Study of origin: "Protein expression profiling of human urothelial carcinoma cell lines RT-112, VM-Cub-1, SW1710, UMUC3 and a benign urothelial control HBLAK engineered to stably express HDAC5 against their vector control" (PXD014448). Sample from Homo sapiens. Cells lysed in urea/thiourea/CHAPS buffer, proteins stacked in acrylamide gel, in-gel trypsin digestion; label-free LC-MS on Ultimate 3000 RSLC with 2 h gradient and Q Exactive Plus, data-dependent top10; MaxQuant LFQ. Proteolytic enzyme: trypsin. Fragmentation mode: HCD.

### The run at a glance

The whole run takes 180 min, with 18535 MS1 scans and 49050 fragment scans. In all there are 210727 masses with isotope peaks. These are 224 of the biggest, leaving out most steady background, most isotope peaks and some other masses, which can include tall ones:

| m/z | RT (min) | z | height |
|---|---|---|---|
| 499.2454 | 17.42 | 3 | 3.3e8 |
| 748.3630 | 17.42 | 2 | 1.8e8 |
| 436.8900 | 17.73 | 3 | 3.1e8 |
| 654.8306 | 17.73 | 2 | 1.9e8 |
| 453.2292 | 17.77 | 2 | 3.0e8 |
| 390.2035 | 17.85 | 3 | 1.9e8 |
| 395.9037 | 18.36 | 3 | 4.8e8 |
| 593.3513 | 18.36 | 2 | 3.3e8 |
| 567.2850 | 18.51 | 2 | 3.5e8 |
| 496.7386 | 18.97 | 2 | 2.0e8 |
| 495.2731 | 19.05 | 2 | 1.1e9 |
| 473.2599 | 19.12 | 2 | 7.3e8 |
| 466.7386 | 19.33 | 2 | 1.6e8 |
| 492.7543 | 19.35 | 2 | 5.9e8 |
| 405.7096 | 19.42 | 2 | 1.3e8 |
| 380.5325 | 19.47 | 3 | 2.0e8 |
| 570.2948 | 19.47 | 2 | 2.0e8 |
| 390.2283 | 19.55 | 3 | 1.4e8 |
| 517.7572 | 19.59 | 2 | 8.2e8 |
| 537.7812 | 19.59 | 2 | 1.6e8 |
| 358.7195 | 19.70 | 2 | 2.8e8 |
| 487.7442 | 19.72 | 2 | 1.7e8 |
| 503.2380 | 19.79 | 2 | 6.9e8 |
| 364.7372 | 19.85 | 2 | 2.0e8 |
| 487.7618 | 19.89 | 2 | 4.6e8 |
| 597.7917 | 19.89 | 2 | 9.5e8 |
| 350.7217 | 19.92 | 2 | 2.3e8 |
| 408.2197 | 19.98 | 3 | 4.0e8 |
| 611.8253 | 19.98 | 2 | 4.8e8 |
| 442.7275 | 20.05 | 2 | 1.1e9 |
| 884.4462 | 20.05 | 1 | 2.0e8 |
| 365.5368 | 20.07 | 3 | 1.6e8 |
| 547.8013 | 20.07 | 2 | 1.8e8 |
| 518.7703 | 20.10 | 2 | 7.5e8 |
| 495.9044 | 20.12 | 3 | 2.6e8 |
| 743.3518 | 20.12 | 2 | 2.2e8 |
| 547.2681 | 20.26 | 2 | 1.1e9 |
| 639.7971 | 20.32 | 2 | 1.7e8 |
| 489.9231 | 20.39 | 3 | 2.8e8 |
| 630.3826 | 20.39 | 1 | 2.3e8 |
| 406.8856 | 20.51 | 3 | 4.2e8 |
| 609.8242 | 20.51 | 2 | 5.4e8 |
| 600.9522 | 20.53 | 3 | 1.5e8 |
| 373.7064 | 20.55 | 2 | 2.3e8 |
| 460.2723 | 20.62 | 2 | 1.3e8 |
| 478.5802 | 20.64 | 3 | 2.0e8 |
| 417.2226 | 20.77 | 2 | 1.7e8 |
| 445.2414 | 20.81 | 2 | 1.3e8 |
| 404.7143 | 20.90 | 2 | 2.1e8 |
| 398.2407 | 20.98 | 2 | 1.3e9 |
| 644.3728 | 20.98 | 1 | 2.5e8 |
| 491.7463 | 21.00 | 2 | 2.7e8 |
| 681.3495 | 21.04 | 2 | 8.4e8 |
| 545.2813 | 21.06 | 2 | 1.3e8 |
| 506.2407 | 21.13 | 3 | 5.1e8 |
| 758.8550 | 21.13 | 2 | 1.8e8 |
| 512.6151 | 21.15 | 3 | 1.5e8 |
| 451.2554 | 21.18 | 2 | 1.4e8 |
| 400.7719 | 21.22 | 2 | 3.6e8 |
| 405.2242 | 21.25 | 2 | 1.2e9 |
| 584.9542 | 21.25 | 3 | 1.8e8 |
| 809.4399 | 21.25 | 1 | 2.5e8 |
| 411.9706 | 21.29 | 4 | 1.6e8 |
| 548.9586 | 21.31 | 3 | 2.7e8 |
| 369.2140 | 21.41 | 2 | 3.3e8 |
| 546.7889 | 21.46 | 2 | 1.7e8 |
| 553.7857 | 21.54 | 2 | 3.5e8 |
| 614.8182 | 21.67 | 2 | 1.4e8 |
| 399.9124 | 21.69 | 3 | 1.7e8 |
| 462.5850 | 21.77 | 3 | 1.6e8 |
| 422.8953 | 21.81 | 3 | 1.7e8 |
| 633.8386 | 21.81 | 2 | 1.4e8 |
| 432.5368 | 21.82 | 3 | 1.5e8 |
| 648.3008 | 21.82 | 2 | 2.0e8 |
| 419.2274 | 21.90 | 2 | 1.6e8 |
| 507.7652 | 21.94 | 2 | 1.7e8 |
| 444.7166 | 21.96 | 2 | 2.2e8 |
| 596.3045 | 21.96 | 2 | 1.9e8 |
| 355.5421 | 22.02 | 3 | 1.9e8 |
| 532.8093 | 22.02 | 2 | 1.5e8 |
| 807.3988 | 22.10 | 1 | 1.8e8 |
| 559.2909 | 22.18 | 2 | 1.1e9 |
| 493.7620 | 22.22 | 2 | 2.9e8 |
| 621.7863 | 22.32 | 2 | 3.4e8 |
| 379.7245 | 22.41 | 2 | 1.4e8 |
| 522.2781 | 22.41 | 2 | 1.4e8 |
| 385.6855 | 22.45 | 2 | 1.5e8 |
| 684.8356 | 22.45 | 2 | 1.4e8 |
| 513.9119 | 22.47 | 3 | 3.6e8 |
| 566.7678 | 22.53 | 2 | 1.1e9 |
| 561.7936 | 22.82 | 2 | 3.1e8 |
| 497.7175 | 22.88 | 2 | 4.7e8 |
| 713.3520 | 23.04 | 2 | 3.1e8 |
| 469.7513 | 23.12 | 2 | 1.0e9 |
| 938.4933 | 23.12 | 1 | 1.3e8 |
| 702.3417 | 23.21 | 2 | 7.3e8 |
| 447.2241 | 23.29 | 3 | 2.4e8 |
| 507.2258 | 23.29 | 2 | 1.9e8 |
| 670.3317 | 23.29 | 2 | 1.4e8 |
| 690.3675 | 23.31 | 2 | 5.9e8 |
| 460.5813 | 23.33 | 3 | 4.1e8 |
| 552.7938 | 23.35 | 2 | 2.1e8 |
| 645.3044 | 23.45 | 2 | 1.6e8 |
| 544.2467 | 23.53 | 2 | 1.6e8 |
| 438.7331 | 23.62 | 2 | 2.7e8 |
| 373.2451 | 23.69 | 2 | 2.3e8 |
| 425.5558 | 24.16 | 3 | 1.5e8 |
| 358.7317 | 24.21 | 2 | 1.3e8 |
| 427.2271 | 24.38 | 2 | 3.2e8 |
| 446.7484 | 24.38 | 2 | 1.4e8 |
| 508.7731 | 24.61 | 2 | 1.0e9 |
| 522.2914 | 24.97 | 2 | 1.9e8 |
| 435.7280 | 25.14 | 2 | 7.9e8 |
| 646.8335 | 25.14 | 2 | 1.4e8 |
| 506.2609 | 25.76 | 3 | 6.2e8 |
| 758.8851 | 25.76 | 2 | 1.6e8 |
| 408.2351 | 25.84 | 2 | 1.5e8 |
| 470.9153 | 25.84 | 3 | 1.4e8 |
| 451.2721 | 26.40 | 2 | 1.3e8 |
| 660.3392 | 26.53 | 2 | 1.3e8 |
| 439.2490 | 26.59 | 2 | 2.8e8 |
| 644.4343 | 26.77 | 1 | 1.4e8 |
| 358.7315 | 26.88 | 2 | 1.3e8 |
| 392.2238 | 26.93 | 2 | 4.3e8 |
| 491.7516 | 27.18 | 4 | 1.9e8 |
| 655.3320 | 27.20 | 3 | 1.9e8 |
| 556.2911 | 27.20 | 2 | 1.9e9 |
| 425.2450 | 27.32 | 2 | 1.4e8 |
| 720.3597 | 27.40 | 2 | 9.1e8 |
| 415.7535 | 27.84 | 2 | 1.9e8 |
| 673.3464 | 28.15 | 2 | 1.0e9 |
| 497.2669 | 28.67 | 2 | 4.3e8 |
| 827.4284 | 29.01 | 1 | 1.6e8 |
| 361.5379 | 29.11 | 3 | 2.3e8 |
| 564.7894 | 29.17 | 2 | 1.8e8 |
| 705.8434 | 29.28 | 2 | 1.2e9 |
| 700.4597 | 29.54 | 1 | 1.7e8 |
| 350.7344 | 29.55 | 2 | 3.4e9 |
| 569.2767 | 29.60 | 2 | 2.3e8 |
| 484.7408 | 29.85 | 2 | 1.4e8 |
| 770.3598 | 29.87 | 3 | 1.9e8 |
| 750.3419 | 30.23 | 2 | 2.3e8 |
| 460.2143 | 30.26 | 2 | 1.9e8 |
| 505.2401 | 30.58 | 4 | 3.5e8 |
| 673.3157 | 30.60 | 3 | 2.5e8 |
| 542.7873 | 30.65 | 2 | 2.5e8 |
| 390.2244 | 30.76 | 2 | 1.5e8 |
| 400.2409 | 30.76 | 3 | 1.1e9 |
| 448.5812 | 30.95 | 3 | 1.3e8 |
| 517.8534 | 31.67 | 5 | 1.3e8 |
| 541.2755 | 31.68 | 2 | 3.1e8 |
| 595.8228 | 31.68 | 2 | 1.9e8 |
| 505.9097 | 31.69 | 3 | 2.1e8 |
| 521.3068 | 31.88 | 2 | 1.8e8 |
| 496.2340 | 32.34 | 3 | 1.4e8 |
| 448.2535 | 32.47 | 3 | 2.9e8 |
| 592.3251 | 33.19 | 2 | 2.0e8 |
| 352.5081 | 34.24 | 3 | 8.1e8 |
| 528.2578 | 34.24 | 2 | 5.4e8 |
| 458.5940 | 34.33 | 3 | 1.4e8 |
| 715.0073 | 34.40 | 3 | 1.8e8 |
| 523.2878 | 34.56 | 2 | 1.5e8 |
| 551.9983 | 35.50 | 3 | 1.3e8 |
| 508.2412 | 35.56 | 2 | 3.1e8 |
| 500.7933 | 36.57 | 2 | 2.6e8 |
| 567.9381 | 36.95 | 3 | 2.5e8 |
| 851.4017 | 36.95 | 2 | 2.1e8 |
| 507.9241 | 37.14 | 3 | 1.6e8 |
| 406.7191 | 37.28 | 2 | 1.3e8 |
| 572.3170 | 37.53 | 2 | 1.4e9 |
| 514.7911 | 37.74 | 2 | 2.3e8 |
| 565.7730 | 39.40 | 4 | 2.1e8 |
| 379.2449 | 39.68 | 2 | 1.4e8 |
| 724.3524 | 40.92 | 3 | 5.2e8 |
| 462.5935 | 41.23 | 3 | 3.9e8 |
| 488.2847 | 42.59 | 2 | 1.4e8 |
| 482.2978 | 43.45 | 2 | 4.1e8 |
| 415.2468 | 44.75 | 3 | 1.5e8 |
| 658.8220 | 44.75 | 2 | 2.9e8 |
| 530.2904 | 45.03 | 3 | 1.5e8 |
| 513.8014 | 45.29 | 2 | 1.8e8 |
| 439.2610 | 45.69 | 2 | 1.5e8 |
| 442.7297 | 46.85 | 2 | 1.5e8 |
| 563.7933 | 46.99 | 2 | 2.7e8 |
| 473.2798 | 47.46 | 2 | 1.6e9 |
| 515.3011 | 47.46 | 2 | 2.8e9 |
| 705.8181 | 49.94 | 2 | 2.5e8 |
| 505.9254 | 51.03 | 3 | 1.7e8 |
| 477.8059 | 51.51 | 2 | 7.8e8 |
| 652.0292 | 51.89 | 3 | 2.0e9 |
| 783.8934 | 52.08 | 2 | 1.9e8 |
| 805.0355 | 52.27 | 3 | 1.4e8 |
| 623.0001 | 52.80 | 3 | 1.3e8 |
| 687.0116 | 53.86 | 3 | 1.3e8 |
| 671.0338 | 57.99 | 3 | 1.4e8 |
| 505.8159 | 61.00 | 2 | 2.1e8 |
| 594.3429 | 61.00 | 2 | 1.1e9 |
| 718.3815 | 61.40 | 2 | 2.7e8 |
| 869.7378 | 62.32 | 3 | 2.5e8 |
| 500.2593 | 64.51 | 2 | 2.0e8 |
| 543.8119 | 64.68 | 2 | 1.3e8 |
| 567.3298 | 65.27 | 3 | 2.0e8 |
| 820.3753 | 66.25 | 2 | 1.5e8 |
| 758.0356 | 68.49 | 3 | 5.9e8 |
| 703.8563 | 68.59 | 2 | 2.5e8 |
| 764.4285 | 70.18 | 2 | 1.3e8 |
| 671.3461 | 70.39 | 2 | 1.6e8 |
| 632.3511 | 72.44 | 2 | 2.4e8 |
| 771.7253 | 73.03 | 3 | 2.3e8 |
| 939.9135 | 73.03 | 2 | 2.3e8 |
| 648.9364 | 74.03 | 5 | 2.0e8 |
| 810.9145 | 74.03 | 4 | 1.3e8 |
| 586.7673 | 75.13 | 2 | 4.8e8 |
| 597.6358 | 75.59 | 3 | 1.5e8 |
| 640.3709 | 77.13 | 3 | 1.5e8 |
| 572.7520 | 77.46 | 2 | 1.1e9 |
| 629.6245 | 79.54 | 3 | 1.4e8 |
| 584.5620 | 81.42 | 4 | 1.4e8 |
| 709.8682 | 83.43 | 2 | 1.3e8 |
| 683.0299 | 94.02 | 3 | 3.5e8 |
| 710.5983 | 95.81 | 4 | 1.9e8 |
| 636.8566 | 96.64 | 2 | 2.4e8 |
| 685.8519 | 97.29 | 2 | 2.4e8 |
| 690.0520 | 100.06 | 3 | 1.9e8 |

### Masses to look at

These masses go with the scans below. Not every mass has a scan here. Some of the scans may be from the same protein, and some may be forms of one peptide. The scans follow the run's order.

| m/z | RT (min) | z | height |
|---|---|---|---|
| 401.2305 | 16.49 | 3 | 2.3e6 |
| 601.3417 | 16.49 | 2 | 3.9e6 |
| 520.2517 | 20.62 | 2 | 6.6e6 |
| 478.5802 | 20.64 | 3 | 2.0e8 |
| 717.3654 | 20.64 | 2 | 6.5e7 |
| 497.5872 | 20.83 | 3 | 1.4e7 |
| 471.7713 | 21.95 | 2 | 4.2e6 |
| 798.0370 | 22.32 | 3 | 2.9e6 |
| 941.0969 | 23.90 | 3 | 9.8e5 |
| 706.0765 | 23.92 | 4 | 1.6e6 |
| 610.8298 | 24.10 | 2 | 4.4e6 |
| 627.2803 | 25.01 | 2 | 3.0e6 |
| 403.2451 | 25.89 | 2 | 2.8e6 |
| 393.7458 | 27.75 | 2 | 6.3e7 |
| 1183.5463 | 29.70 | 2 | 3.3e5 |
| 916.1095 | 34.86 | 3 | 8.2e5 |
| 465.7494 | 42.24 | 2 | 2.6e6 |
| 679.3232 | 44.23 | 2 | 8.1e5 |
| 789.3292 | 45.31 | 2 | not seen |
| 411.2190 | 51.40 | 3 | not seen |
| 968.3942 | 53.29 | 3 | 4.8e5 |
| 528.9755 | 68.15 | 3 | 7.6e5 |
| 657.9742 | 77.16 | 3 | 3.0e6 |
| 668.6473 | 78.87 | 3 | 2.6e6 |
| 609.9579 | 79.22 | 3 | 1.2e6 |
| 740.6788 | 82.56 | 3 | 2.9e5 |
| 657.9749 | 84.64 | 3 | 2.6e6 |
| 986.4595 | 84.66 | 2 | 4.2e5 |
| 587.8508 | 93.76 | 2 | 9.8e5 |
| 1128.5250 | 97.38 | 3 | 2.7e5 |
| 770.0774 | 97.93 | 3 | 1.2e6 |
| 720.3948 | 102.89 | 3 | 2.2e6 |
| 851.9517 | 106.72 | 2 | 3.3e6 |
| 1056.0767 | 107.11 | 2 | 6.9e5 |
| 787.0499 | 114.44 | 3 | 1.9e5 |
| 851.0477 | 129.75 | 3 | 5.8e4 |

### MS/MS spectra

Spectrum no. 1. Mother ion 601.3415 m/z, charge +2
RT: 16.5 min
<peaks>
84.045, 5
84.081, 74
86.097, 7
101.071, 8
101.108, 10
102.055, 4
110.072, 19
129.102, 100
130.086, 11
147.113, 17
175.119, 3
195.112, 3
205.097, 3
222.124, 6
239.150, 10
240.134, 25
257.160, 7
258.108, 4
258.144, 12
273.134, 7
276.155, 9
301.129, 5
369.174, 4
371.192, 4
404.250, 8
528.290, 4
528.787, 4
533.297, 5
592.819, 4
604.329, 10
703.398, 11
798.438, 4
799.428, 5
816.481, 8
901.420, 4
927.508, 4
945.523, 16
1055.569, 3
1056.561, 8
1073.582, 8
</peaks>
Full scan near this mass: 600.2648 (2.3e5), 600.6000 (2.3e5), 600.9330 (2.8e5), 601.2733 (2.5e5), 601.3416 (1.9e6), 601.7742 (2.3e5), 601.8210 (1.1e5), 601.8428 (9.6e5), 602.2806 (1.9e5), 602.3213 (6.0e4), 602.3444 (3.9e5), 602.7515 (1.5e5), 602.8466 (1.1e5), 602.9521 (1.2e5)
Interpreted peaks:
mz,ion
84.045,E-H2O immonium
84.081,K-NH3 immonium
86.097,L/I immonium
101.071,Q immonium
101.108,a1
102.055,E immonium
129.102,y1-H2O
130.086,y1-NH3
147.113,y1
239.150,b2-H2O
240.134,b2-NH3
257.160,b2
258.108,internal QE
258.144,y2-H2O
276.155,y2
369.174,b3-NH3
371.192,internal QEI
404.250,y3
528.290,b9 2+
528.787,b9 2+ M+1
533.297,y4
604.329,y5
703.398,y6
798.438,b7
816.481,y7
927.508,y8-H2O
945.523,y8
1055.569,b9
1056.561,y9-NH3
1073.582,y9
Possible peptides:
1) KQEIVAEKEK: firm
From: Coronin-1C (CORO1C, Q9ULV4)

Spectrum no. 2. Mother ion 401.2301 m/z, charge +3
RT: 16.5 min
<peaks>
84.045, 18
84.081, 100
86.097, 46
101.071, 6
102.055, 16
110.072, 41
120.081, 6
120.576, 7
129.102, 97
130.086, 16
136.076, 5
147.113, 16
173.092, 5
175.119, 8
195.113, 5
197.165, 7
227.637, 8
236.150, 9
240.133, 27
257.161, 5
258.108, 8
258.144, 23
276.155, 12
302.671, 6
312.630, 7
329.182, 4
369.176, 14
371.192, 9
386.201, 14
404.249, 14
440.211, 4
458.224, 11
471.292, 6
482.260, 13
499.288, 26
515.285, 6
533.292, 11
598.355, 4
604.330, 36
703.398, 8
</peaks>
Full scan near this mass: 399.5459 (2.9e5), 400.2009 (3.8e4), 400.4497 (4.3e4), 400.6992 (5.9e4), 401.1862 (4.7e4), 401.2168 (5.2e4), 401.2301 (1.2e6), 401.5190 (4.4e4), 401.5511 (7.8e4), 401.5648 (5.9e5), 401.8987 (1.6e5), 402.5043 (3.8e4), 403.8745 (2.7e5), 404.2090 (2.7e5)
The same neutral mass as scan 1, in a different charge state and at about the same time. Recurring here: scan 1's b2, y1, y2, y3, y4, y5 and y6.
Interpreted peaks:
mz,ion
84.045,E-H2O immonium
84.081,K-NH3 immonium
86.097,L/I immonium
101.071,Q immonium
102.055,E immonium
120.081,b2-H2O 2+
129.102,y1-H2O
130.086,y1-NH3
147.113,y1
240.133,b2-NH3
257.161,b2
258.108,internal QE
258.144,y2-H2O
276.155,y2
302.671,y5 2+
329.182,internal AEK
369.176,b3-NH3
371.192,internal QEI
386.201,b3
404.249,y3
458.224,internal AEKE
471.292,a4
482.260,b4-NH3
499.288,b4
515.285,y4-H2O
533.292,y4
598.355,b5
604.330,y5
703.398,y6
Possible peptides:
1) KQEIVAEKEK: firm
From: Coronin-1C (CORO1C, Q9ULV4)

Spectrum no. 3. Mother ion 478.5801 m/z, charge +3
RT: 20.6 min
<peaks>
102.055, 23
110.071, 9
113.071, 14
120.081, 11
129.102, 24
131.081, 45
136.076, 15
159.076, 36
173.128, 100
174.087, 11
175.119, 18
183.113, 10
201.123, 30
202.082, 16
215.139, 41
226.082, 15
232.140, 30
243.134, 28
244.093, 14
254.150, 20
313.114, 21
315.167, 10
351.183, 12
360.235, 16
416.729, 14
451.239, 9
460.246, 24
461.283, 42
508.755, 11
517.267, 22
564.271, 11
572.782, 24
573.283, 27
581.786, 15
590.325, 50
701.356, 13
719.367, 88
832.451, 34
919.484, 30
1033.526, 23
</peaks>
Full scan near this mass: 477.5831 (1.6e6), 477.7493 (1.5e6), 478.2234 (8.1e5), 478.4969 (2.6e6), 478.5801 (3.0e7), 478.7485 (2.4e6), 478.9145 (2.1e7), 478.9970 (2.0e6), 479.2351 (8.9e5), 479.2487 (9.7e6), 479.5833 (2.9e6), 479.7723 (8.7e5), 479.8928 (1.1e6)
Interpreted peaks:
mz,ion
102.055,E immonium
131.081,a2
159.076,b2
173.128,internal SL-CO
174.087,internal NS-CO
175.119,y1
183.113,internal SL-H2O
201.123,internal SL
202.082,internal NS
215.139,internal LE-CO
226.082,internal EN-H2O
232.140,y2
243.134,internal LE
244.093,internal EN
254.150,b3-H2O
315.167,internal NSL
351.183,y6-H2O 2+
360.235,y3
416.729,y7 2+
451.239,y8-H2O 2+
460.246,y8 2+
461.283,y4
508.755,y9-NH3 2+
517.267,y9 2+
572.782,y10-H2O 2+
573.283,y10-H2O 2+ M+1
581.786,y10 2+
590.325,y5
701.356,y6-H2O
719.367,y6
832.451,y7
919.484,y8
1033.526,y9
Possible peptides:
1) ASLENSLEETKGR: firm
From: Keratin, type I cytoskeletal 14 (KRT14, P02533) (or a close relative), a common contaminant

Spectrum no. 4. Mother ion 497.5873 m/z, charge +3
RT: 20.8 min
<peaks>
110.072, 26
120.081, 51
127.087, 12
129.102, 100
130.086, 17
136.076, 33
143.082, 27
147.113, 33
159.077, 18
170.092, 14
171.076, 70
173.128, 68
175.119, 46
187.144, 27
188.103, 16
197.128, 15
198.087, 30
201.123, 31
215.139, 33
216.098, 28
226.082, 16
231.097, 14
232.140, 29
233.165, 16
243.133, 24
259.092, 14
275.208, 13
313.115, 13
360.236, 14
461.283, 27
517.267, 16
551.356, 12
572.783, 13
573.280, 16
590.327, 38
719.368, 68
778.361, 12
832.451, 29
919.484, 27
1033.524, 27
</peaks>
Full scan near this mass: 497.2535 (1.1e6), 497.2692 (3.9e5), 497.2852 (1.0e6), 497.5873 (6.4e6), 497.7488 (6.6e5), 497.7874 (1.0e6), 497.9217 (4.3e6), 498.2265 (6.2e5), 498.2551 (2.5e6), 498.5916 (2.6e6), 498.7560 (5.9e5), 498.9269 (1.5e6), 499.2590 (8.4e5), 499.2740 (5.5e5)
Relative to scan 3, this peptide measures about 57.02 Da heavier. Recurring here: scan 3's y3, y4, y5, y6, y7, y8, y9 and y9 2+. Shifted by that mass: that scan's b2 to 216.098.
Interpreted peaks:
mz,ion
175.119,y1
188.103,a2
198.087,b2-H2O
216.098,b2
232.140,y2
360.236,y3
461.283,y4
517.267,y9 2+
572.783,y10-H2O 2+
573.280,y10-NH3 2+
590.327,y5
719.368,y6
832.451,y7
919.484,y8
1033.524,y9
Possible peptides:
1) (+57.02)-ASLENSLEETKGR: fair
From: Keratin, type I cytoskeletal 14 (KRT14, P02533) (or a close relative), a common contaminant, if the peptide is right

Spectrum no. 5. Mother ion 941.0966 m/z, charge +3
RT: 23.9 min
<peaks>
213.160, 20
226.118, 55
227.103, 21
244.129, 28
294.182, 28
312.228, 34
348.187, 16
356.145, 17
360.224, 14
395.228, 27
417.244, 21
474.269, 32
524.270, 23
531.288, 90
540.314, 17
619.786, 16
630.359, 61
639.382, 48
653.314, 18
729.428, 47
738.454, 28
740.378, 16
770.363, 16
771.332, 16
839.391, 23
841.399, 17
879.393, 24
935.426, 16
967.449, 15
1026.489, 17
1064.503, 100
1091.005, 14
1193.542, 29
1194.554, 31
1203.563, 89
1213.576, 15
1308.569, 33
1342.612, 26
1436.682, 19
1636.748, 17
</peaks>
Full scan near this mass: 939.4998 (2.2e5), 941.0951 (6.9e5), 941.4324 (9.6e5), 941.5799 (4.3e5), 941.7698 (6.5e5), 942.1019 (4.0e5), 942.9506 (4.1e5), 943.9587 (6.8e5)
Interpreted peaks:
mz,ion
226.118,internal PGA
227.103,internal PE
244.129,internal DK
294.182,y2
356.145,internal PEE
395.228,y3
524.270,y4
619.786,b12-H2O 2+
653.314,y5
839.391,y6
879.393,b16 2+
935.426,precursor-NH3 3+
967.449,y8
1064.503,y9
1193.542,y10
1194.554,y21-H2O 2+
1203.563,y21 2+
1308.569,y11
1436.682,y12
1636.748,y14
Possible peptides:
1) DGDKPEETQGKAEKDEPGAWEETFK: firm
From: Neutral alpha-glucosidase AB (GANAB, Q14697)

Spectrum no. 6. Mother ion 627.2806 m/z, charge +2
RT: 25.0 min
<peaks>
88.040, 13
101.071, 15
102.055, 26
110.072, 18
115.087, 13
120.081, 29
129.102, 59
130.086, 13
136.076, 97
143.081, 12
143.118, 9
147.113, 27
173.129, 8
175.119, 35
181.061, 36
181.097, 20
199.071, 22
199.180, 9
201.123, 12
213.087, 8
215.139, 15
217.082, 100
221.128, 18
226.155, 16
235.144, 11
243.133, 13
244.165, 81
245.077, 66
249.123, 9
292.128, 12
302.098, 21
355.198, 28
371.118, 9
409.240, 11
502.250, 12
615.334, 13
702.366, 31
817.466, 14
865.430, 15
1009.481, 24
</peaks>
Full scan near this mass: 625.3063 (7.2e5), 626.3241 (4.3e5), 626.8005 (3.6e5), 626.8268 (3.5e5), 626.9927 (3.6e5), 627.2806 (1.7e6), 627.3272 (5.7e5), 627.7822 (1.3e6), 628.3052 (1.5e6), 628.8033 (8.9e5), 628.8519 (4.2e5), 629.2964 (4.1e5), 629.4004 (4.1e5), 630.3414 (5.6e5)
Interpreted peaks:
mz,ion
88.040,a1
102.055,E immonium
129.102,y1-H2O
130.086,y1-NH3
136.076,Y immonium
147.113,y1
173.129,internal SL-CO
201.123,internal SL
215.139,internal LE-CO
217.082,a2
226.155,y2-H2O
243.133,internal LE
244.165,y2
245.077,b2
302.098,b3
355.198,y3-H2O
371.118,b4-H2O
502.250,y4
615.334,y5
702.366,y6
865.430,y7
1009.481,y9
Possible peptides:
1) DEGSYSLEEPK: firm
From: Syndecan-1 (SDC1, P18827)

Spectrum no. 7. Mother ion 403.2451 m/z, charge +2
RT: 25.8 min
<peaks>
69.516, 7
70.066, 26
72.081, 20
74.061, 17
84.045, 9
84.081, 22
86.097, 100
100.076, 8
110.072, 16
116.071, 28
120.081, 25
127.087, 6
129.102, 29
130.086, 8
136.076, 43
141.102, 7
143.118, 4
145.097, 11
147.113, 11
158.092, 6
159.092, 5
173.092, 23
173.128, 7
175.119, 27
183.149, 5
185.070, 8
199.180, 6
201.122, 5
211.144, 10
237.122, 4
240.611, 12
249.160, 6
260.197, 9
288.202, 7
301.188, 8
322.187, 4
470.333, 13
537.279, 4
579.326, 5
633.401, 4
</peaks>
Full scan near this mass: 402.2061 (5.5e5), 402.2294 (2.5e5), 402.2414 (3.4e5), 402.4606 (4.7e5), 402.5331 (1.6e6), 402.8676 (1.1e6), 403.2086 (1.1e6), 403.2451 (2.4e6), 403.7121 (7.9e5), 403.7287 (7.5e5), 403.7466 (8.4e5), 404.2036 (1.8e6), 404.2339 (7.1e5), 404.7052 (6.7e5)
Interpreted peaks:
mz,ion
70.066,P immonium
74.061,T immonium
84.081,K-NH3 immonium
86.097,L/I immonium
129.102,y1-H2O
130.086,y1-NH3
136.076,Y immonium
145.097,a2
147.113,y1
173.092,b2
183.149,internal PL-CO
211.144,internal PL
260.197,y2
470.333,y4
633.401,y5
Possible peptides:
1) ATYPLLK: good
From: Alpha-1,3-mannosyl-glycoprotein 2-beta-N-acetylglucosaminyltransferase (MGAT1, P26572)

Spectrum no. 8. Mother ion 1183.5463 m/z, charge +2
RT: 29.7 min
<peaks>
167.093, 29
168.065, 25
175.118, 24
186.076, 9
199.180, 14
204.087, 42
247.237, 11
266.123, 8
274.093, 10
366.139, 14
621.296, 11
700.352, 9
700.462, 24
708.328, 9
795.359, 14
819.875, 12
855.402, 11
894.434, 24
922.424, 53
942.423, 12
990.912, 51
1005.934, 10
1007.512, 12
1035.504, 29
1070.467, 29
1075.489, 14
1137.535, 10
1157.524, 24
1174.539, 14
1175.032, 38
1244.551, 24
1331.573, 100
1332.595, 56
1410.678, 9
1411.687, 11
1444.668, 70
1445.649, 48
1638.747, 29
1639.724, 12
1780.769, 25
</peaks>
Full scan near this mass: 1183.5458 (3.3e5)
Interpreted peaks:
mz,ion
175.118,y1
199.180,a2
266.123,internal AH(+57.02)
621.296,y6
708.328,y7
795.359,y8
819.875,y15 2+
855.402,y16 2+
894.434,a8
922.424,b8
942.423,y9
1005.934,y19 2+
1007.512,a9
1035.504,b9
1070.467,y10
1157.524,y11
1174.539,precursor-H2O 2+
1175.032,precursor-NH3 2+
1244.551,y12
1331.573,y13
1444.668,y14
1638.747,y15
Possible peptides:
1) LLEGEDAH(+57.02)LSSSQFSSGSQSSR: good
From: Keratin, type I cytoskeletal 14 (KRT14, P02533) (or a close relative), a common contaminant

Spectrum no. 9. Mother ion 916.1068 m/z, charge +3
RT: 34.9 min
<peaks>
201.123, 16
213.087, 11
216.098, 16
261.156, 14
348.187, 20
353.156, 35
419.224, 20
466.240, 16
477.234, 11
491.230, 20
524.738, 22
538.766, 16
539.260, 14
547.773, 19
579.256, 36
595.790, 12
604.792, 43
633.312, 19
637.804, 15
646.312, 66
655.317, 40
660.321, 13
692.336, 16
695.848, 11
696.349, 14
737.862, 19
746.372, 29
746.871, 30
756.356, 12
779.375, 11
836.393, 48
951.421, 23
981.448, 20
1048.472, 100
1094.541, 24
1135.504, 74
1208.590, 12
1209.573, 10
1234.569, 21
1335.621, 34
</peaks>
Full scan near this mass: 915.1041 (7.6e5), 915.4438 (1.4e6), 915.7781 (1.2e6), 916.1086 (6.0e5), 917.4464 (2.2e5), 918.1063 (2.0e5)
Interpreted peaks:
mz,ion
261.156,y3
348.187,y4
538.766,b10-H2O 2+
539.260,b10-NH3 2+
547.773,b10 2+
595.790,b11-H2O 2+
604.792,b11 2+
646.312,b12-H2O 2+
655.317,b12 2+
1094.541,b10
1208.590,b11
1234.569,b23-H2O 2+
Possible peptides:
1) EYSARVSVTTNTTDSVSDEEKVSGGK: tentative
From: Dual E2 ubiquitin-conjugating enzyme/E3 ubiquitin-protein ligase BIRC6 (BIRC6, Q9NR09), if the peptide is right

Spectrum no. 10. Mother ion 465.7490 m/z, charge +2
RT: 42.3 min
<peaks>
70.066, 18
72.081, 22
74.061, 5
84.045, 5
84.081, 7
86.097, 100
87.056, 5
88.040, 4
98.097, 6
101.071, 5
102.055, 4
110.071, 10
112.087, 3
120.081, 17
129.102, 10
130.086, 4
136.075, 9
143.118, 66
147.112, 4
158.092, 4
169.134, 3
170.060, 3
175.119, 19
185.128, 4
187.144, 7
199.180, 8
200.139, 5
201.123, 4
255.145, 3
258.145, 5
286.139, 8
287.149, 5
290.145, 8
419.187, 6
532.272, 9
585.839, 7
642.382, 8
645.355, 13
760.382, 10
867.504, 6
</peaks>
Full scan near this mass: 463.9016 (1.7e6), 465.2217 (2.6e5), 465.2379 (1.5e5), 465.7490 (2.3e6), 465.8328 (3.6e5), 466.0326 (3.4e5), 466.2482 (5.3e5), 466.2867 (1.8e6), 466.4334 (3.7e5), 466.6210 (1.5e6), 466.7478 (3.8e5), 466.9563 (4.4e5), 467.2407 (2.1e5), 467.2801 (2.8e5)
Interpreted peaks:
mz,ion
84.045,E-H2O immonium
86.097,L/I immonium
88.040,D immonium
102.055,E immonium
112.087,R-NH3 immonium
143.118,a1
158.092,y1-NH3
175.119,y1
258.145,a2
286.139,b2
290.145,y2
419.187,y3
532.272,y4
645.355,y5
760.382,y6
Possible peptides:
1) (+57.02)-LDLLEDR: good
From: Neutral alpha-glucosidase AB (GANAB, Q14697)

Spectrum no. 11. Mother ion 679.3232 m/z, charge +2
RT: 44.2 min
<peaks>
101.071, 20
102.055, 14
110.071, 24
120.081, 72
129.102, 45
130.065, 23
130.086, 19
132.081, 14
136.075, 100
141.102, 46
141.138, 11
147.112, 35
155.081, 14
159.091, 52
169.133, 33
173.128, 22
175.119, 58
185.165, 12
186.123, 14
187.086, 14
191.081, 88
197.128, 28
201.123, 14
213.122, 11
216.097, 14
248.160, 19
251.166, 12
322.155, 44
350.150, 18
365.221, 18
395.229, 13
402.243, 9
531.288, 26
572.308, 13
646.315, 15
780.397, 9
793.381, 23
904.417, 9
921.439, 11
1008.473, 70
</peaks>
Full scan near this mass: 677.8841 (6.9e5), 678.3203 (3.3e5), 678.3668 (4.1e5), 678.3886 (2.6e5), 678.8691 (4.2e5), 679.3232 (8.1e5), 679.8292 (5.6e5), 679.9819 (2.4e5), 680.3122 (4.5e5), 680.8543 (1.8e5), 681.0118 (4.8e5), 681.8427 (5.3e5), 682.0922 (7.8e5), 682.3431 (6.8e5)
Interpreted peaks:
mz,ion
102.055,E immonium
120.081,F immonium
129.102,y1-H2O
130.086,y1-NH3
147.112,y1
159.091,W immonium
248.160,y2
395.229,y3
Possible peptides:
1) K(+57.02)DAEEWFFTK: speculative
2) (+57.02)-KDAEEWFFTK: speculative
The fragments leave the site open.
From: Keratin, type I cytoskeletal 14 (KRT14, P02533) (or a close relative), a common contaminant, if the peptide is right

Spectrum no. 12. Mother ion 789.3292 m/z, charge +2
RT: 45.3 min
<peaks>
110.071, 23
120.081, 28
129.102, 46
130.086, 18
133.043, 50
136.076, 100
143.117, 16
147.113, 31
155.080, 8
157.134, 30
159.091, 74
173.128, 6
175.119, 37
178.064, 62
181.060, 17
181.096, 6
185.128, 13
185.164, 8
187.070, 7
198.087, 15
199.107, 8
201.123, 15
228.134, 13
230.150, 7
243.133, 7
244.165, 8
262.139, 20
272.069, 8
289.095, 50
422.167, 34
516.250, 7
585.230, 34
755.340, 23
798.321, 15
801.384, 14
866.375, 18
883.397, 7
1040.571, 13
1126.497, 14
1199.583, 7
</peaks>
Interpreted peaks:
mz,ion
129.102,y1-H2O
130.086,y1-NH3
133.043,a1
136.076,Y immonium
147.113,y1
159.091,W immonium
262.139,y2
272.069,b2-NH3
289.095,b2
422.167,y3
585.230,y4
755.340,y6
866.375,y7-NH3
883.397,y7
1126.497,y9
Possible peptides:
1) C(+57.02)QYGWQGLYC(+57.02)DK: firm
From: Protein jagged-1 (JAG1, P78504)

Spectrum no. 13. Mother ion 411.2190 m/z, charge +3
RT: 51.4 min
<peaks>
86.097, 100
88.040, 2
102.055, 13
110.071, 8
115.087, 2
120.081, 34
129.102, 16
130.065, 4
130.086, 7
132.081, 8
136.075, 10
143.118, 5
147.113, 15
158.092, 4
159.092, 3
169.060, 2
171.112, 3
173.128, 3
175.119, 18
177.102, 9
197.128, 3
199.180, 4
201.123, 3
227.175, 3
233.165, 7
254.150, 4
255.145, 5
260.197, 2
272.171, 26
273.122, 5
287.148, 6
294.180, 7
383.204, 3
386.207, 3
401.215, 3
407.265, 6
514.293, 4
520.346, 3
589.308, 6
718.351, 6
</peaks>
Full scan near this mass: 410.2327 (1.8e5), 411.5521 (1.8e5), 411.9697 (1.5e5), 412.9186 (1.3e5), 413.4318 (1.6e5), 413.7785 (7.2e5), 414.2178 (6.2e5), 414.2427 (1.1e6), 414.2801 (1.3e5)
Interpreted peaks:
mz,ion
86.097,L/I immonium
88.040,D immonium
102.055,E immonium
120.081,F immonium
158.092,y1-NH3
175.119,y1
177.102,a1
255.145,y2-NH3
272.171,y2
383.204,y3-H2O
401.215,y3
514.293,y4
589.308,b4
718.351,b5
Possible peptides:
1) (+57.02)-FRIDELEPR: tentative
2) FRID(+57.02)ELEPR: speculative
The fragments leave the site open.
From: Neutral alpha-glucosidase AB (GANAB, Q14697), if the peptide is right

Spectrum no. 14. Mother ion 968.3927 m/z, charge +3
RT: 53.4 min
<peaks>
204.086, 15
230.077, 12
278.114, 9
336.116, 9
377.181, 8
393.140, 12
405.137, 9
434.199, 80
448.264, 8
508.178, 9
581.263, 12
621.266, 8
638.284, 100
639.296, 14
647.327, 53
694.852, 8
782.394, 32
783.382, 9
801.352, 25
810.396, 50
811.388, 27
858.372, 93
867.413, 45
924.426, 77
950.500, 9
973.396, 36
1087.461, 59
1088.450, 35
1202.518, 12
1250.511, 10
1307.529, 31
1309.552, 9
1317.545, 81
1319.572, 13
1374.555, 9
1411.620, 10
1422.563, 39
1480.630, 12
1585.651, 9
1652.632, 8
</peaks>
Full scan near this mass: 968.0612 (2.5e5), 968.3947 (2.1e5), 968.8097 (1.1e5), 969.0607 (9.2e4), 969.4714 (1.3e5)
Interpreted peaks: none made
Possible peptides: not identified

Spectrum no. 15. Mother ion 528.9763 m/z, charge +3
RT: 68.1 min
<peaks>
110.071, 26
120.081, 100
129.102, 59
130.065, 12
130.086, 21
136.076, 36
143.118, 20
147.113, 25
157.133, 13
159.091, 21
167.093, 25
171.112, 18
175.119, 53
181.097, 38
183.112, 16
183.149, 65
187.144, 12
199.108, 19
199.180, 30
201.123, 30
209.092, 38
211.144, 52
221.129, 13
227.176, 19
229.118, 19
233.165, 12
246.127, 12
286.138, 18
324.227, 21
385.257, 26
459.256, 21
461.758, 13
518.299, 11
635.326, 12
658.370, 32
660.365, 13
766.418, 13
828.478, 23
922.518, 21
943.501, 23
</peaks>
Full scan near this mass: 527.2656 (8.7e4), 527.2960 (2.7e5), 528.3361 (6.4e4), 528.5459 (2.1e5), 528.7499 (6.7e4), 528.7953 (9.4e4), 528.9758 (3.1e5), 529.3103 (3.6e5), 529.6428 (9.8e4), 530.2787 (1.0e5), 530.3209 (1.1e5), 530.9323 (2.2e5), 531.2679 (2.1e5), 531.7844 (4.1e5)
Interpreted peaks:
mz,ion
110.071,H immonium
129.102,y1-H2O
130.086,y1-NH3
147.113,y1
199.108,a2
209.092,b2-H2O
221.129,y4-H2O 2+
324.227,internal PLL
459.256,y4
461.758,y8 2+
518.299,y9 2+
635.326,y5-H2O
766.418,y6
Possible peptides:
1) EPPLLLGVLH(+57.02)PNTK: tentative
From: Adipocyte plasma membrane-associated protein (APMAP, Q9HDC9), if the peptide is right

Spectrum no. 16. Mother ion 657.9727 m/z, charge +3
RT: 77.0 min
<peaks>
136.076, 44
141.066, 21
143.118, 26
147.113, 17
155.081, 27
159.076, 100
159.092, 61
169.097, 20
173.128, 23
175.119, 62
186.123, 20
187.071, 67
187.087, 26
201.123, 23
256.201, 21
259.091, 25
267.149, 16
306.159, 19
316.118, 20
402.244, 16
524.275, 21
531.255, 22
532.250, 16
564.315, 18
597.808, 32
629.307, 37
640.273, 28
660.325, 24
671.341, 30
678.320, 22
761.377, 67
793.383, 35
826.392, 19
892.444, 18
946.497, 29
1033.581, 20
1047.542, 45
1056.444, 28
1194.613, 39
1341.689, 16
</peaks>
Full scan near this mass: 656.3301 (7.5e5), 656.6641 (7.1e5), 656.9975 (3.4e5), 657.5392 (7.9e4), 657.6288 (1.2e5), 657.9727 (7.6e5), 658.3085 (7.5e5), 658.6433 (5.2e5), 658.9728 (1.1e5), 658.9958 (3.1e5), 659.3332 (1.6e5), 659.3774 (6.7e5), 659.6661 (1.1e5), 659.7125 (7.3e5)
Interpreted peaks:
mz,ion
159.076,a2
159.092,W immonium
175.119,y1
187.071,b2
259.091,internal EE
316.118,b3
402.244,y3
524.275,y8 2+
597.808,y9 2+
660.325,y5
671.341,y10 2+
761.377,y6
946.497,y7
1047.542,y8
1194.613,y9
1341.689,y10
Possible peptides:
1) DAEEWFFTK(+57.02)TEELNR: good
From: Keratin, type I cytoskeletal 14 (KRT14, P02533) (or a close relative), a common contaminant

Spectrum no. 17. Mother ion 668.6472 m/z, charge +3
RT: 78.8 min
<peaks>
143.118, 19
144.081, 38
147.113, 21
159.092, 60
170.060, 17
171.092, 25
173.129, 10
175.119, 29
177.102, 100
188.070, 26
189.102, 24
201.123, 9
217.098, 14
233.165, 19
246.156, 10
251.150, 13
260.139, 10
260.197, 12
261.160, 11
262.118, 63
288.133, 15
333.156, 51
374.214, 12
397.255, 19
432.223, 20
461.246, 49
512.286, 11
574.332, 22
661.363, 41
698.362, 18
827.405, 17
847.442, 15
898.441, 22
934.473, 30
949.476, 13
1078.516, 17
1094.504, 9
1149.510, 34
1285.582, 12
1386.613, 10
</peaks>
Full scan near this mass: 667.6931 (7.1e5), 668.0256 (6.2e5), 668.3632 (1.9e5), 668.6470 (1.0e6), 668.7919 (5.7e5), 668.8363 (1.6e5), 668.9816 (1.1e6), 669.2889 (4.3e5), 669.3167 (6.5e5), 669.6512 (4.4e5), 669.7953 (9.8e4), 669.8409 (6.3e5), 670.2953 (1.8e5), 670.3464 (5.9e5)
Interpreted peaks:
mz,ion
147.113,y1
159.092,W immonium
177.102,a1
251.150,internal HL
260.139,internal WT-CO
260.197,y2
262.118,b2
288.133,internal WT
333.156,b3
397.255,y3
432.223,b4
512.286,y4
698.362,y5
827.405,y6
898.441,y7
1285.582,y11
Possible peptides:
1) (+57.02)-FGAVWTGDNTAEWDHLK: fair
From: Neutral alpha-glucosidase AB (GANAB, Q14697), if the peptide is right

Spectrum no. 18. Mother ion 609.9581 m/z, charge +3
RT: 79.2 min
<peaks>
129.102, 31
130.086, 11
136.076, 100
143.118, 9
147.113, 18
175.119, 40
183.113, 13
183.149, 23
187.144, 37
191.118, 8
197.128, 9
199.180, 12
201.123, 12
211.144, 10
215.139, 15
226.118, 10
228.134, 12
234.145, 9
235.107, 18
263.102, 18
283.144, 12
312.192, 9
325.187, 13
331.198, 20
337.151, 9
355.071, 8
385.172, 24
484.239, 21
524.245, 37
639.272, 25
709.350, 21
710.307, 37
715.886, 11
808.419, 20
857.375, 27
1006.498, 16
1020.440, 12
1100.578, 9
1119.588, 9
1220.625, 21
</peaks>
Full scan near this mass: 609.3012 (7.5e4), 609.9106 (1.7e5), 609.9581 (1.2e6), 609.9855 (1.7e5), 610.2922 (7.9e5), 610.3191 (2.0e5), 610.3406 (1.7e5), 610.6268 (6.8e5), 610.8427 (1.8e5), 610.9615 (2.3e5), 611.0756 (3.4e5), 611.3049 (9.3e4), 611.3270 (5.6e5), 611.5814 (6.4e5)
Interpreted peaks:
mz,ion
136.076,Y immonium
175.119,y1
197.128,internal PV
226.118,b2
235.107,internal SF
263.102,internal FD
325.187,b3
385.172,internal PTGE
484.239,internal PTGEV
524.245,y4
639.272,y5
709.350,b7
710.307,y6
808.419,b8
857.375,y7
1020.440,y8
Possible peptides:
1) (+57.02)-APVPTGEVYFADSFDR: fair
From: Calnexin (CANX, P27824), if the peptide is right

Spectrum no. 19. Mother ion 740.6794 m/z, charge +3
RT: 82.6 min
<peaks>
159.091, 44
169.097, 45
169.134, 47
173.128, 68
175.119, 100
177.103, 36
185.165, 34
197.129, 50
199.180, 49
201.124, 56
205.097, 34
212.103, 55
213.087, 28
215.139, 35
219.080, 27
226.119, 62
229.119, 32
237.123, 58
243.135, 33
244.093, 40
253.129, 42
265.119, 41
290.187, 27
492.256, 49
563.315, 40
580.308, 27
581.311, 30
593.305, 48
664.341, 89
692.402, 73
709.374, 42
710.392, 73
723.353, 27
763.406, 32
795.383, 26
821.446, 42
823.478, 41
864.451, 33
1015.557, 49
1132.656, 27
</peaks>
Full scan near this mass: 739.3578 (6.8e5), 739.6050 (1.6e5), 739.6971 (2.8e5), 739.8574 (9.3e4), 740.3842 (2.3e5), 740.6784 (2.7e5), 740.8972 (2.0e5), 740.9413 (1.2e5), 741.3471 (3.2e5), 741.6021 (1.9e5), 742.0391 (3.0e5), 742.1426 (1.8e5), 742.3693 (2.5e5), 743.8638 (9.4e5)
Interpreted peaks:
mz,ion
175.119,y1
177.103,a2
205.097,b2
212.103,internal GGP
492.256,y4
593.305,y5
664.341,y6
763.406,y7
864.451,y8
Possible peptides:
1) GFAGVC(+57.02)GFGGPYGETVATGPYR: good
From: Constitutive coactivator of PPAR-gamma-like protein 1 (FAM120A, Q9NZB2)

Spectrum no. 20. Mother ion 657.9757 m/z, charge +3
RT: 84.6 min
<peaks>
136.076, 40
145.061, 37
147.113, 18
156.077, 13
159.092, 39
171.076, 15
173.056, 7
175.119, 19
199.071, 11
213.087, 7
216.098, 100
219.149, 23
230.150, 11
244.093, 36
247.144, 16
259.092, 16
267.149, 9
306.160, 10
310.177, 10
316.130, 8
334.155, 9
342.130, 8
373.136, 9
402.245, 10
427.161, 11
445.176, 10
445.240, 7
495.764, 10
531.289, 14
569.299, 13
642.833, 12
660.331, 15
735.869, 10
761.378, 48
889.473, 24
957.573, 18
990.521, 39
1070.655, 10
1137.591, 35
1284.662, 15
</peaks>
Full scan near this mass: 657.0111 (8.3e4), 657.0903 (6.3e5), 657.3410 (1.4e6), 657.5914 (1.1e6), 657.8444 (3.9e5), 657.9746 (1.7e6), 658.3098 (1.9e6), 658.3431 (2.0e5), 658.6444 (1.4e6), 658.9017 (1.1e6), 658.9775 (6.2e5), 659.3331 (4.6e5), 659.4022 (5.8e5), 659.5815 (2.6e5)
The same precursor as scan 16, but 8 min later. A modification may sit on another residue here, which would move the fragments between the two sites. The peaks in common include scan 16's y1, y3, y5 and y6.
Interpreted peaks:
mz,ion
145.061,a1
159.092,W immonium
173.056,b1
175.119,y1
216.098,a2
230.150,internal TK
244.093,b2
259.092,internal EE
306.160,internal WF-CO
316.130,internal EW
334.155,internal WF
373.136,b3
402.245,y3
445.240,y7 2+
495.764,y8 2+
531.289,y4
569.299,y9 2+
642.833,y10 2+
660.331,y5
735.869,y11 2+
761.378,y6
889.473,y7
990.521,y8
1137.591,y9
1284.662,y10
Possible peptides:
1) (+57.02)-DAEEWFFTKTEELNR: good
From: Keratin, type I cytoskeletal 14 (KRT14, P02533) (or a close relative), a common contaminant

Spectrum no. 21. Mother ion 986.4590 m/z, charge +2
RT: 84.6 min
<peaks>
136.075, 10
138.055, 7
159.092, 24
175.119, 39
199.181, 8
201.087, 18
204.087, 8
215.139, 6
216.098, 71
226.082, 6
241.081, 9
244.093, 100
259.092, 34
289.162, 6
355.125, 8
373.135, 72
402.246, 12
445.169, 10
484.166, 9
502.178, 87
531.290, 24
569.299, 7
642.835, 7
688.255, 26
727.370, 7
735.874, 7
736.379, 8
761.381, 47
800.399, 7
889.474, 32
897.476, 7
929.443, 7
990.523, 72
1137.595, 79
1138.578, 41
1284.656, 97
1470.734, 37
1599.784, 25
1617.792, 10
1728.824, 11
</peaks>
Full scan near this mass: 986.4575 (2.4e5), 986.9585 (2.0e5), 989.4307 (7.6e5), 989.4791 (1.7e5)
The same neutral mass as scan 20, at another charge and at about the same time. Recurring here: that scan's y6, y7, y8, y9, y9 2+, y10, y10 2+ and y11 2+.
Interpreted peaks:
mz,ion
159.092,W immonium
175.119,y1
201.087,internal AE
216.098,a2
226.082,b2-H2O
241.081,internal EE-H2O
244.093,b2
259.092,internal EE
289.162,y2
355.125,b3-H2O
373.135,b3
402.246,y3
445.169,internal EEW
484.166,b4-H2O
502.178,b4
531.290,y4
569.299,y9 2+
642.835,y10 2+
688.255,b5
735.874,y11 2+
736.379,y11 2+ M+1
761.381,y6
800.399,y12 2+
889.474,y7
990.523,y8
1137.595,y9
1284.656,y10
1470.734,y11
1599.784,y12
1728.824,y13
Possible peptides:
1) (+57.02)-DAEEWFFTKTEELNR: fair
From: Keratin, type I cytoskeletal 14 (KRT14, P02533) (or a close relative), a common contaminant, if the peptide is right

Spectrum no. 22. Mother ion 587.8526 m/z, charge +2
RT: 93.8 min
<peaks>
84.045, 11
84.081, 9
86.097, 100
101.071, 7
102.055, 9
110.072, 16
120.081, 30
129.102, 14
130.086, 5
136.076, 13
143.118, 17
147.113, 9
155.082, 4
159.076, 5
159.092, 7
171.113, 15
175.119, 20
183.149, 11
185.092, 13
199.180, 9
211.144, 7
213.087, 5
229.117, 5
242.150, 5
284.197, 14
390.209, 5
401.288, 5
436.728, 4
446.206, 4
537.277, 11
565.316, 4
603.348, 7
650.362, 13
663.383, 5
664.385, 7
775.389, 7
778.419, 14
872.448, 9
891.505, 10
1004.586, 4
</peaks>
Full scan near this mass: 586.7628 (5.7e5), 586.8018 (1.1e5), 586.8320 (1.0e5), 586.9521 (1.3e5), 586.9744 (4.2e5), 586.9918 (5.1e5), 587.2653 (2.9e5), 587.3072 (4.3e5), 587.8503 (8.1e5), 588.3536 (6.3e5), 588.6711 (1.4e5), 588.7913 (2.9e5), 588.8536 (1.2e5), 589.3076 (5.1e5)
Interpreted peaks:
mz,ion
84.045,Q-NH3 immonium
86.097,L/I immonium
101.071,Q immonium
120.081,F immonium
143.118,a2
159.076,internal GT
171.113,b2
175.119,y1
242.150,internal LQ
284.197,b3
390.209,y4
537.277,y5
650.362,y6
778.419,y7
891.505,y8
1004.586,y9
Possible peptides:
1) GILLQLFGGTR: firm
From: DNA replication licensing factor MCM4 (MCM4, P33991)

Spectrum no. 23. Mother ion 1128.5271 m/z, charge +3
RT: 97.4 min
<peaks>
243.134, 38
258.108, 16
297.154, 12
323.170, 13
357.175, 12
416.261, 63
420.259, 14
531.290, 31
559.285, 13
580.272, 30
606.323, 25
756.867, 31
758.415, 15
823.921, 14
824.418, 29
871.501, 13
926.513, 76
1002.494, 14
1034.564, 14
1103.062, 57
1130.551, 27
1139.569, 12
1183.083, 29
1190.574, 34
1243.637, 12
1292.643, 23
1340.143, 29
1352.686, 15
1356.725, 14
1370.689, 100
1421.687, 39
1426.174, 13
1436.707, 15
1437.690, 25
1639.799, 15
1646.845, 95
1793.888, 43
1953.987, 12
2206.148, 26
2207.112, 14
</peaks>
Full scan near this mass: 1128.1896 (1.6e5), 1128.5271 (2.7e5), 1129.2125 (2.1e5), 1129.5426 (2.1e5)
Interpreted peaks:
mz,ion
243.134,b2
357.175,internal DLQ
416.261,y3
531.290,y4
559.285,internal PAGSVF
758.415,y6
823.921,y13 2+
824.418,y13 2+ M+1
871.501,y7
1034.564,y8
1103.062,y19 2+
1183.083,y20 2+
1292.643,y10
1340.143,y23 2+
1421.687,y11
1426.174,y25 2+
1646.845,y13
1793.888,y14
Possible peptides:
1) LESSDGDGAWC(+57.02)PAGSVFPKEEEYLQVDLQR picked at isotope +1: good
From: Epithelial discoidin domain-containing receptor 1 (DDR1, Q08345)

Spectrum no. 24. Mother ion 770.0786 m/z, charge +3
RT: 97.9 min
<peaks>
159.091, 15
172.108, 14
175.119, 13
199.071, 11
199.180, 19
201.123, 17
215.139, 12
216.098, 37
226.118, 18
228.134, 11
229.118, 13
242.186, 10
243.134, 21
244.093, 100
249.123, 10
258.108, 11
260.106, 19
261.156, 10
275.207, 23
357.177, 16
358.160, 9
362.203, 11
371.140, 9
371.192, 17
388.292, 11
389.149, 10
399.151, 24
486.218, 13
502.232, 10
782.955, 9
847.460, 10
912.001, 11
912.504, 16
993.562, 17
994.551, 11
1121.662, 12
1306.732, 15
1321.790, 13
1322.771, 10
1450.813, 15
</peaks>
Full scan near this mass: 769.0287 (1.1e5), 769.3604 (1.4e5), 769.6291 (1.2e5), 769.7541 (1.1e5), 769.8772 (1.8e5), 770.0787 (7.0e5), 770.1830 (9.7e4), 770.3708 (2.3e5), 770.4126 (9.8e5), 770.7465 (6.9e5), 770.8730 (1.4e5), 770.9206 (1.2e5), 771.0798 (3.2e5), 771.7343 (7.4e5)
Interpreted peaks:
mz,ion
201.123,internal SL
215.139,internal LE-CO
216.098,a2
229.118,internal DL
242.186,internal LK
243.134,internal LE
244.093,b2
260.106,internal MQ
275.207,y2
357.177,b3
358.160,internal DLE
371.140,internal EMQ-H2O
371.192,internal QIE
388.292,y3
389.149,internal EMQ
486.218,b4
502.232,internal LEMQ
912.001,y15 2+
912.504,y15 2+ M+1
993.562,y8
1121.662,y9
1450.813,y12
Possible peptides:
1) (+57.02)-ADLEMQIESLKEELAYLKK: fair
From: Keratin, type I cytoskeletal 14 (KRT14, P02533) (or a close relative), a common contaminant, if the peptide is right

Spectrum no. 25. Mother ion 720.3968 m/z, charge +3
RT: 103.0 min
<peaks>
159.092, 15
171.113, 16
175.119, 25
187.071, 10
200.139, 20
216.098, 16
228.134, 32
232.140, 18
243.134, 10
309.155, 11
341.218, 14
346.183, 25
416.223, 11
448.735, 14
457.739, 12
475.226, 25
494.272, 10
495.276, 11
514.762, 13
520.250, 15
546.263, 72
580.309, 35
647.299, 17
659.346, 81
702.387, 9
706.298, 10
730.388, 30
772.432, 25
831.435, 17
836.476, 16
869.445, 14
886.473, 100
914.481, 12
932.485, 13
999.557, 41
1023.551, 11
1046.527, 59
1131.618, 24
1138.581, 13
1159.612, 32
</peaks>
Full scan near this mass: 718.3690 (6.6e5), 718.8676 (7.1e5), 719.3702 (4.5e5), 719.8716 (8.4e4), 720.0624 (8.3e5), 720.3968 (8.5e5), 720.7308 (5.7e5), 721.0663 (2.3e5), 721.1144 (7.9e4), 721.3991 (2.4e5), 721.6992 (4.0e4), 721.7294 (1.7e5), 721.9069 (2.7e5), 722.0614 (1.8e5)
Interpreted peaks:
mz,ion
175.119,y1
200.139,internal NL-CO
216.098,internal TN
228.134,internal NL
232.140,y2
309.155,b5 2+
341.218,internal NLI
346.183,y3
416.223,b7 2+
457.739,b8-H2O 2+
475.226,y4
514.762,b9-H2O 2+
520.250,b4
546.263,y5
580.309,b10 2+
659.346,y6
730.388,b6
772.432,y7
831.435,b7
869.445,y8-NH3
886.473,y8
932.485,b8
999.557,y9
1046.527,b9
1131.618,a10
1159.612,b10
Possible peptides:
1) ERFSPLTTNLINLLAENGR picked at isotope +1: good
From: ATP synthase peripheral stalk subunit OSCP, mitochondrial (ATP5PO, P48047)

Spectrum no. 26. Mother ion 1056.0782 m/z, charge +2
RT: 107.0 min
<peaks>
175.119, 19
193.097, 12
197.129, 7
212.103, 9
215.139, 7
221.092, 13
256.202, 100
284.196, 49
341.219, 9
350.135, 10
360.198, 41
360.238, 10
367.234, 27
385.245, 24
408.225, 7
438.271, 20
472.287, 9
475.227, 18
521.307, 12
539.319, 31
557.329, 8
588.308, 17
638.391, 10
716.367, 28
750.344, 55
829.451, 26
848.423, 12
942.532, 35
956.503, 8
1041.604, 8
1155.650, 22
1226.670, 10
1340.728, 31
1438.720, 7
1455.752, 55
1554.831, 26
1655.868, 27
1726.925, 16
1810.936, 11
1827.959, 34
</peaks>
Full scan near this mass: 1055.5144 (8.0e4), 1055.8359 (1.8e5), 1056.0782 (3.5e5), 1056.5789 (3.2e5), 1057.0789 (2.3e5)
Interpreted peaks:
mz,ion
175.119,y1
197.129,internal LT-H2O
215.139,internal LT
256.202,a2
284.196,b2
360.198,y3
367.234,b3-H2O
385.245,b3
438.271,b4-H2O
475.227,y4
521.307,y9 2+
539.319,b5-H2O
557.329,b5
588.308,y5
638.391,b6-H2O
716.367,y6
829.451,y7
942.532,y8
956.503,b9
1041.604,y9
1155.650,y10
1226.670,y11
1340.728,y12
1438.720,y13-NH3
1455.752,y13
1554.831,y14
1655.868,y15
1726.925,y16
1810.936,y17-NH3
1827.959,y17
Possible peptides:
1) (+57.02)-ILTATVDNANVLLQIDNAR: tentative
From: Keratin, type I cytoskeletal 14 (KRT14, P02533) (or a close relative), a common contaminant, if the peptide is right

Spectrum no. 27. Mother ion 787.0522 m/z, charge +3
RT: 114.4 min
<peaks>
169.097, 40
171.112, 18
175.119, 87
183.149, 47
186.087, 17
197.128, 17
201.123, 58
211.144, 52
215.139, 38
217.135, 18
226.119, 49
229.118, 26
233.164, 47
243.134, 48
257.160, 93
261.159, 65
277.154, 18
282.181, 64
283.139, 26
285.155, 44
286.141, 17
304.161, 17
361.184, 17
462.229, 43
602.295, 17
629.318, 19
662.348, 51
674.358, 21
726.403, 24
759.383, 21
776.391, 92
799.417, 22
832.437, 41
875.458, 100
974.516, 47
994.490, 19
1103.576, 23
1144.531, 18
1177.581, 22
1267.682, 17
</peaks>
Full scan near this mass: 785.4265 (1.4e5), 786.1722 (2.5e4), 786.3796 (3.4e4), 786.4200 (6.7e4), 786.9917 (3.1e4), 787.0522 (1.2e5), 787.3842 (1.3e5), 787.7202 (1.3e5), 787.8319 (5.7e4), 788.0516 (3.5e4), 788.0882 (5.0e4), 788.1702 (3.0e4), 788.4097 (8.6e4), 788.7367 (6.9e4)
Interpreted peaks:
mz,ion
175.119,y1
283.139,internal GPQ
286.141,b3
304.161,y2
361.184,y3
462.229,y4
662.348,y6
776.391,y7
875.458,y8
974.516,y9
1103.576,y10
Possible peptides:
1) N(+0.98)GLAC(+57.02)LAC(+57.02)GPQLEVVNSITGER: tentative
2) NGLAC(+57.02)LAC(+57.02)GPQ(+0.98)LEVVNSITGER: speculative
3) NGLAC(+57.02)LAC(+57.02)GPQLEVVNSITGER picked at isotope +1: speculative
From: Protein ELYS (AHCTF1, Q8WYP5), if the peptide is right

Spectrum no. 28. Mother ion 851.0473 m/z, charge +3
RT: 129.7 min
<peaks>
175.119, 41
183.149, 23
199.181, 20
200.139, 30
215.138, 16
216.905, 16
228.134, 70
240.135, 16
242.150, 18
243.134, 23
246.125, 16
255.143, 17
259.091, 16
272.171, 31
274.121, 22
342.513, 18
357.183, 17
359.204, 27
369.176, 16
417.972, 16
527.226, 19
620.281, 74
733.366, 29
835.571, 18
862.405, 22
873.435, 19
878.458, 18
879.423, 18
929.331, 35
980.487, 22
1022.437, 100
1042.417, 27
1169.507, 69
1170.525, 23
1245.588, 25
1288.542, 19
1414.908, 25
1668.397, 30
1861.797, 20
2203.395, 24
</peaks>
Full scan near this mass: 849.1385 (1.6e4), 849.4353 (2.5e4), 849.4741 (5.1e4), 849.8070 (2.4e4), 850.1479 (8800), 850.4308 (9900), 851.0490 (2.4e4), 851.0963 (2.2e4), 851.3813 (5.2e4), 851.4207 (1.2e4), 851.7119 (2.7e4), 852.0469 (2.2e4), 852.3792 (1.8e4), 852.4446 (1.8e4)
Interpreted peaks:
mz,ion
175.119,y1
200.139,internal NL-CO
215.138,internal LT
228.134,internal NL
243.134,internal EL
255.143,y2-NH3
272.171,y2
359.204,y3
620.281,y5
733.366,y6
862.405,y7
929.331,b7
1022.437,y8
1042.417,b8
1169.507,y9
Possible peptides:
1) C(+57.02)PSC(+57.02)FYNLLNLFC(+57.02)ELTC(+57.02)SPR: firm
From: NPC intracellular cholesterol transporter 1 (NPC1, O15118)

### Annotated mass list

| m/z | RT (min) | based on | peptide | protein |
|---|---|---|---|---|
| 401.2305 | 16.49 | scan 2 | KQEIVAEKEK | CORO1C |
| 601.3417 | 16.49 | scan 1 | KQEIVAEKEK | CORO1C |
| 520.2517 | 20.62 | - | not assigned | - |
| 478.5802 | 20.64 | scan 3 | ASLENSLEETKGR | KRT14 (or a close relative), a contaminant |
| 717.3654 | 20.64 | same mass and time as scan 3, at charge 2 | ASLENSLEETKGR | KRT14 (or a close relative), a contaminant |
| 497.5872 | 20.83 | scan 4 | (+57.02)-ASLENSLEETKGR (uncertain) | KRT14 (or a close relative), a contaminant, if the peptide is right |
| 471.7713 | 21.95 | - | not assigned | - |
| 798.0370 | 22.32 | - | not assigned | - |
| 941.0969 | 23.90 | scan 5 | DGDKPEETQGKAEKDEPGAWEETFK | GANAB |
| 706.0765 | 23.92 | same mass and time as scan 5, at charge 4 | DGDKPEETQGKAEKDEPGAWEETFK | GANAB |
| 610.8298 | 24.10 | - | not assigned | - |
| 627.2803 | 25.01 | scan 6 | DEGSYSLEEPK | SDC1 |
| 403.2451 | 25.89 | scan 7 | ATYPLLK | MGAT1 |
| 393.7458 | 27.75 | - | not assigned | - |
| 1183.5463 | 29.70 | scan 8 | LLEGEDAH(+57.02)LSSSQFSSGSQSSR | KRT14 (or a close relative), a contaminant |
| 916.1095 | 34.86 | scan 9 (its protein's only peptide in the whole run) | EYSARVSVTTNTTDSVSDEEKVSGGK (uncertain) | BIRC6, if the peptide is right (rests on one peptide) |
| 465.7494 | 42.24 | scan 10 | (+57.02)-LDLLEDR | GANAB |
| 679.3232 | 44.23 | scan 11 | K(+57.02)DAEEWFFTK (only a guess) | KRT14 (or a close relative), a contaminant, if the peptide is right |
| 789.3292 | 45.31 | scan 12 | C(+57.02)QYGWQGLYC(+57.02)DK | JAG1 |
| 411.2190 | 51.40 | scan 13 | (+57.02)-FRIDELEPR (only a guess) | GANAB, if the peptide is right |
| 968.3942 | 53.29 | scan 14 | not assigned | - |
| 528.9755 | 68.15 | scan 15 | EPPLLLGVLH(+57.02)PNTK (only a guess) | APMAP, if the peptide is right |
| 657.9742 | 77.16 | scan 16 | DAEEWFFTK(+57.02)TEELNR | KRT14 (or a close relative), a contaminant |
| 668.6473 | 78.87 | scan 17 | (+57.02)-FGAVWTGDNTAEWDHLK (uncertain) | GANAB, if the peptide is right |
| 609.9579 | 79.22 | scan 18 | (+57.02)-APVPTGEVYFADSFDR (uncertain) | CANX, if the peptide is right |
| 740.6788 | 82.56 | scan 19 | GFAGVC(+57.02)GFGGPYGETVATGPYR | FAM120A |
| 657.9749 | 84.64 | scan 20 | (+57.02)-DAEEWFFTKTEELNR | KRT14 (or a close relative), a contaminant |
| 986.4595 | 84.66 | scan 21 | (+57.02)-DAEEWFFTKTEELNR (uncertain) | KRT14 (or a close relative), a contaminant, if the peptide is right |
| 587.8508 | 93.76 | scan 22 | GILLQLFGGTR | MCM4 |
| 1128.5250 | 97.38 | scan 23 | LESSDGDGAWC(+57.02)PAGSVFPKEEEYLQVDLQR picked at isotope +1 | DDR1 |
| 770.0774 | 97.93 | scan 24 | (+57.02)-ADLEMQIESLKEELAYLKK (uncertain) | KRT14 (or a close relative), a contaminant, if the peptide is right |
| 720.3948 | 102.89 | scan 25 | ERFSPLTTNLINLLAENGR picked at isotope +1 | ATP5PO |
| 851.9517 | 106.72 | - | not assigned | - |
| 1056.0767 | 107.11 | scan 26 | (+57.02)-ILTATVDNANVLLQIDNAR (uncertain) | KRT14 (or a close relative), a contaminant, if the peptide is right |
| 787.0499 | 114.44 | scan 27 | N(+0.98)GLAC(+57.02)LAC(+57.02)GPQLEVVNSITGER (only a guess) | AHCTF1, if the peptide is right |
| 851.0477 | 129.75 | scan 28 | C(+57.02)PSC(+57.02)FYNLLNLFC(+57.02)ELTC(+57.02)SPR | NPC1 |

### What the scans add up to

- Scans 3, 8, 16 and 20: 3 peptides of Keratin, type I cytoskeletal 14 (KRT14, P02533), a common contaminant. These scans cover residues 301-315, 353-365 and 418-439 of its 472 residues. 1 of the peptides could also come from a close relative. Scans 4, 11, 21, 24 and 26 may belong here too.
- Scans 5 and 10: 2 peptides of Neutral alpha-glucosidase AB (GANAB, Q14697). These scans cover residues 158-164 and 207-231 of its 944 residues. Scans 13 and 17 may belong here too.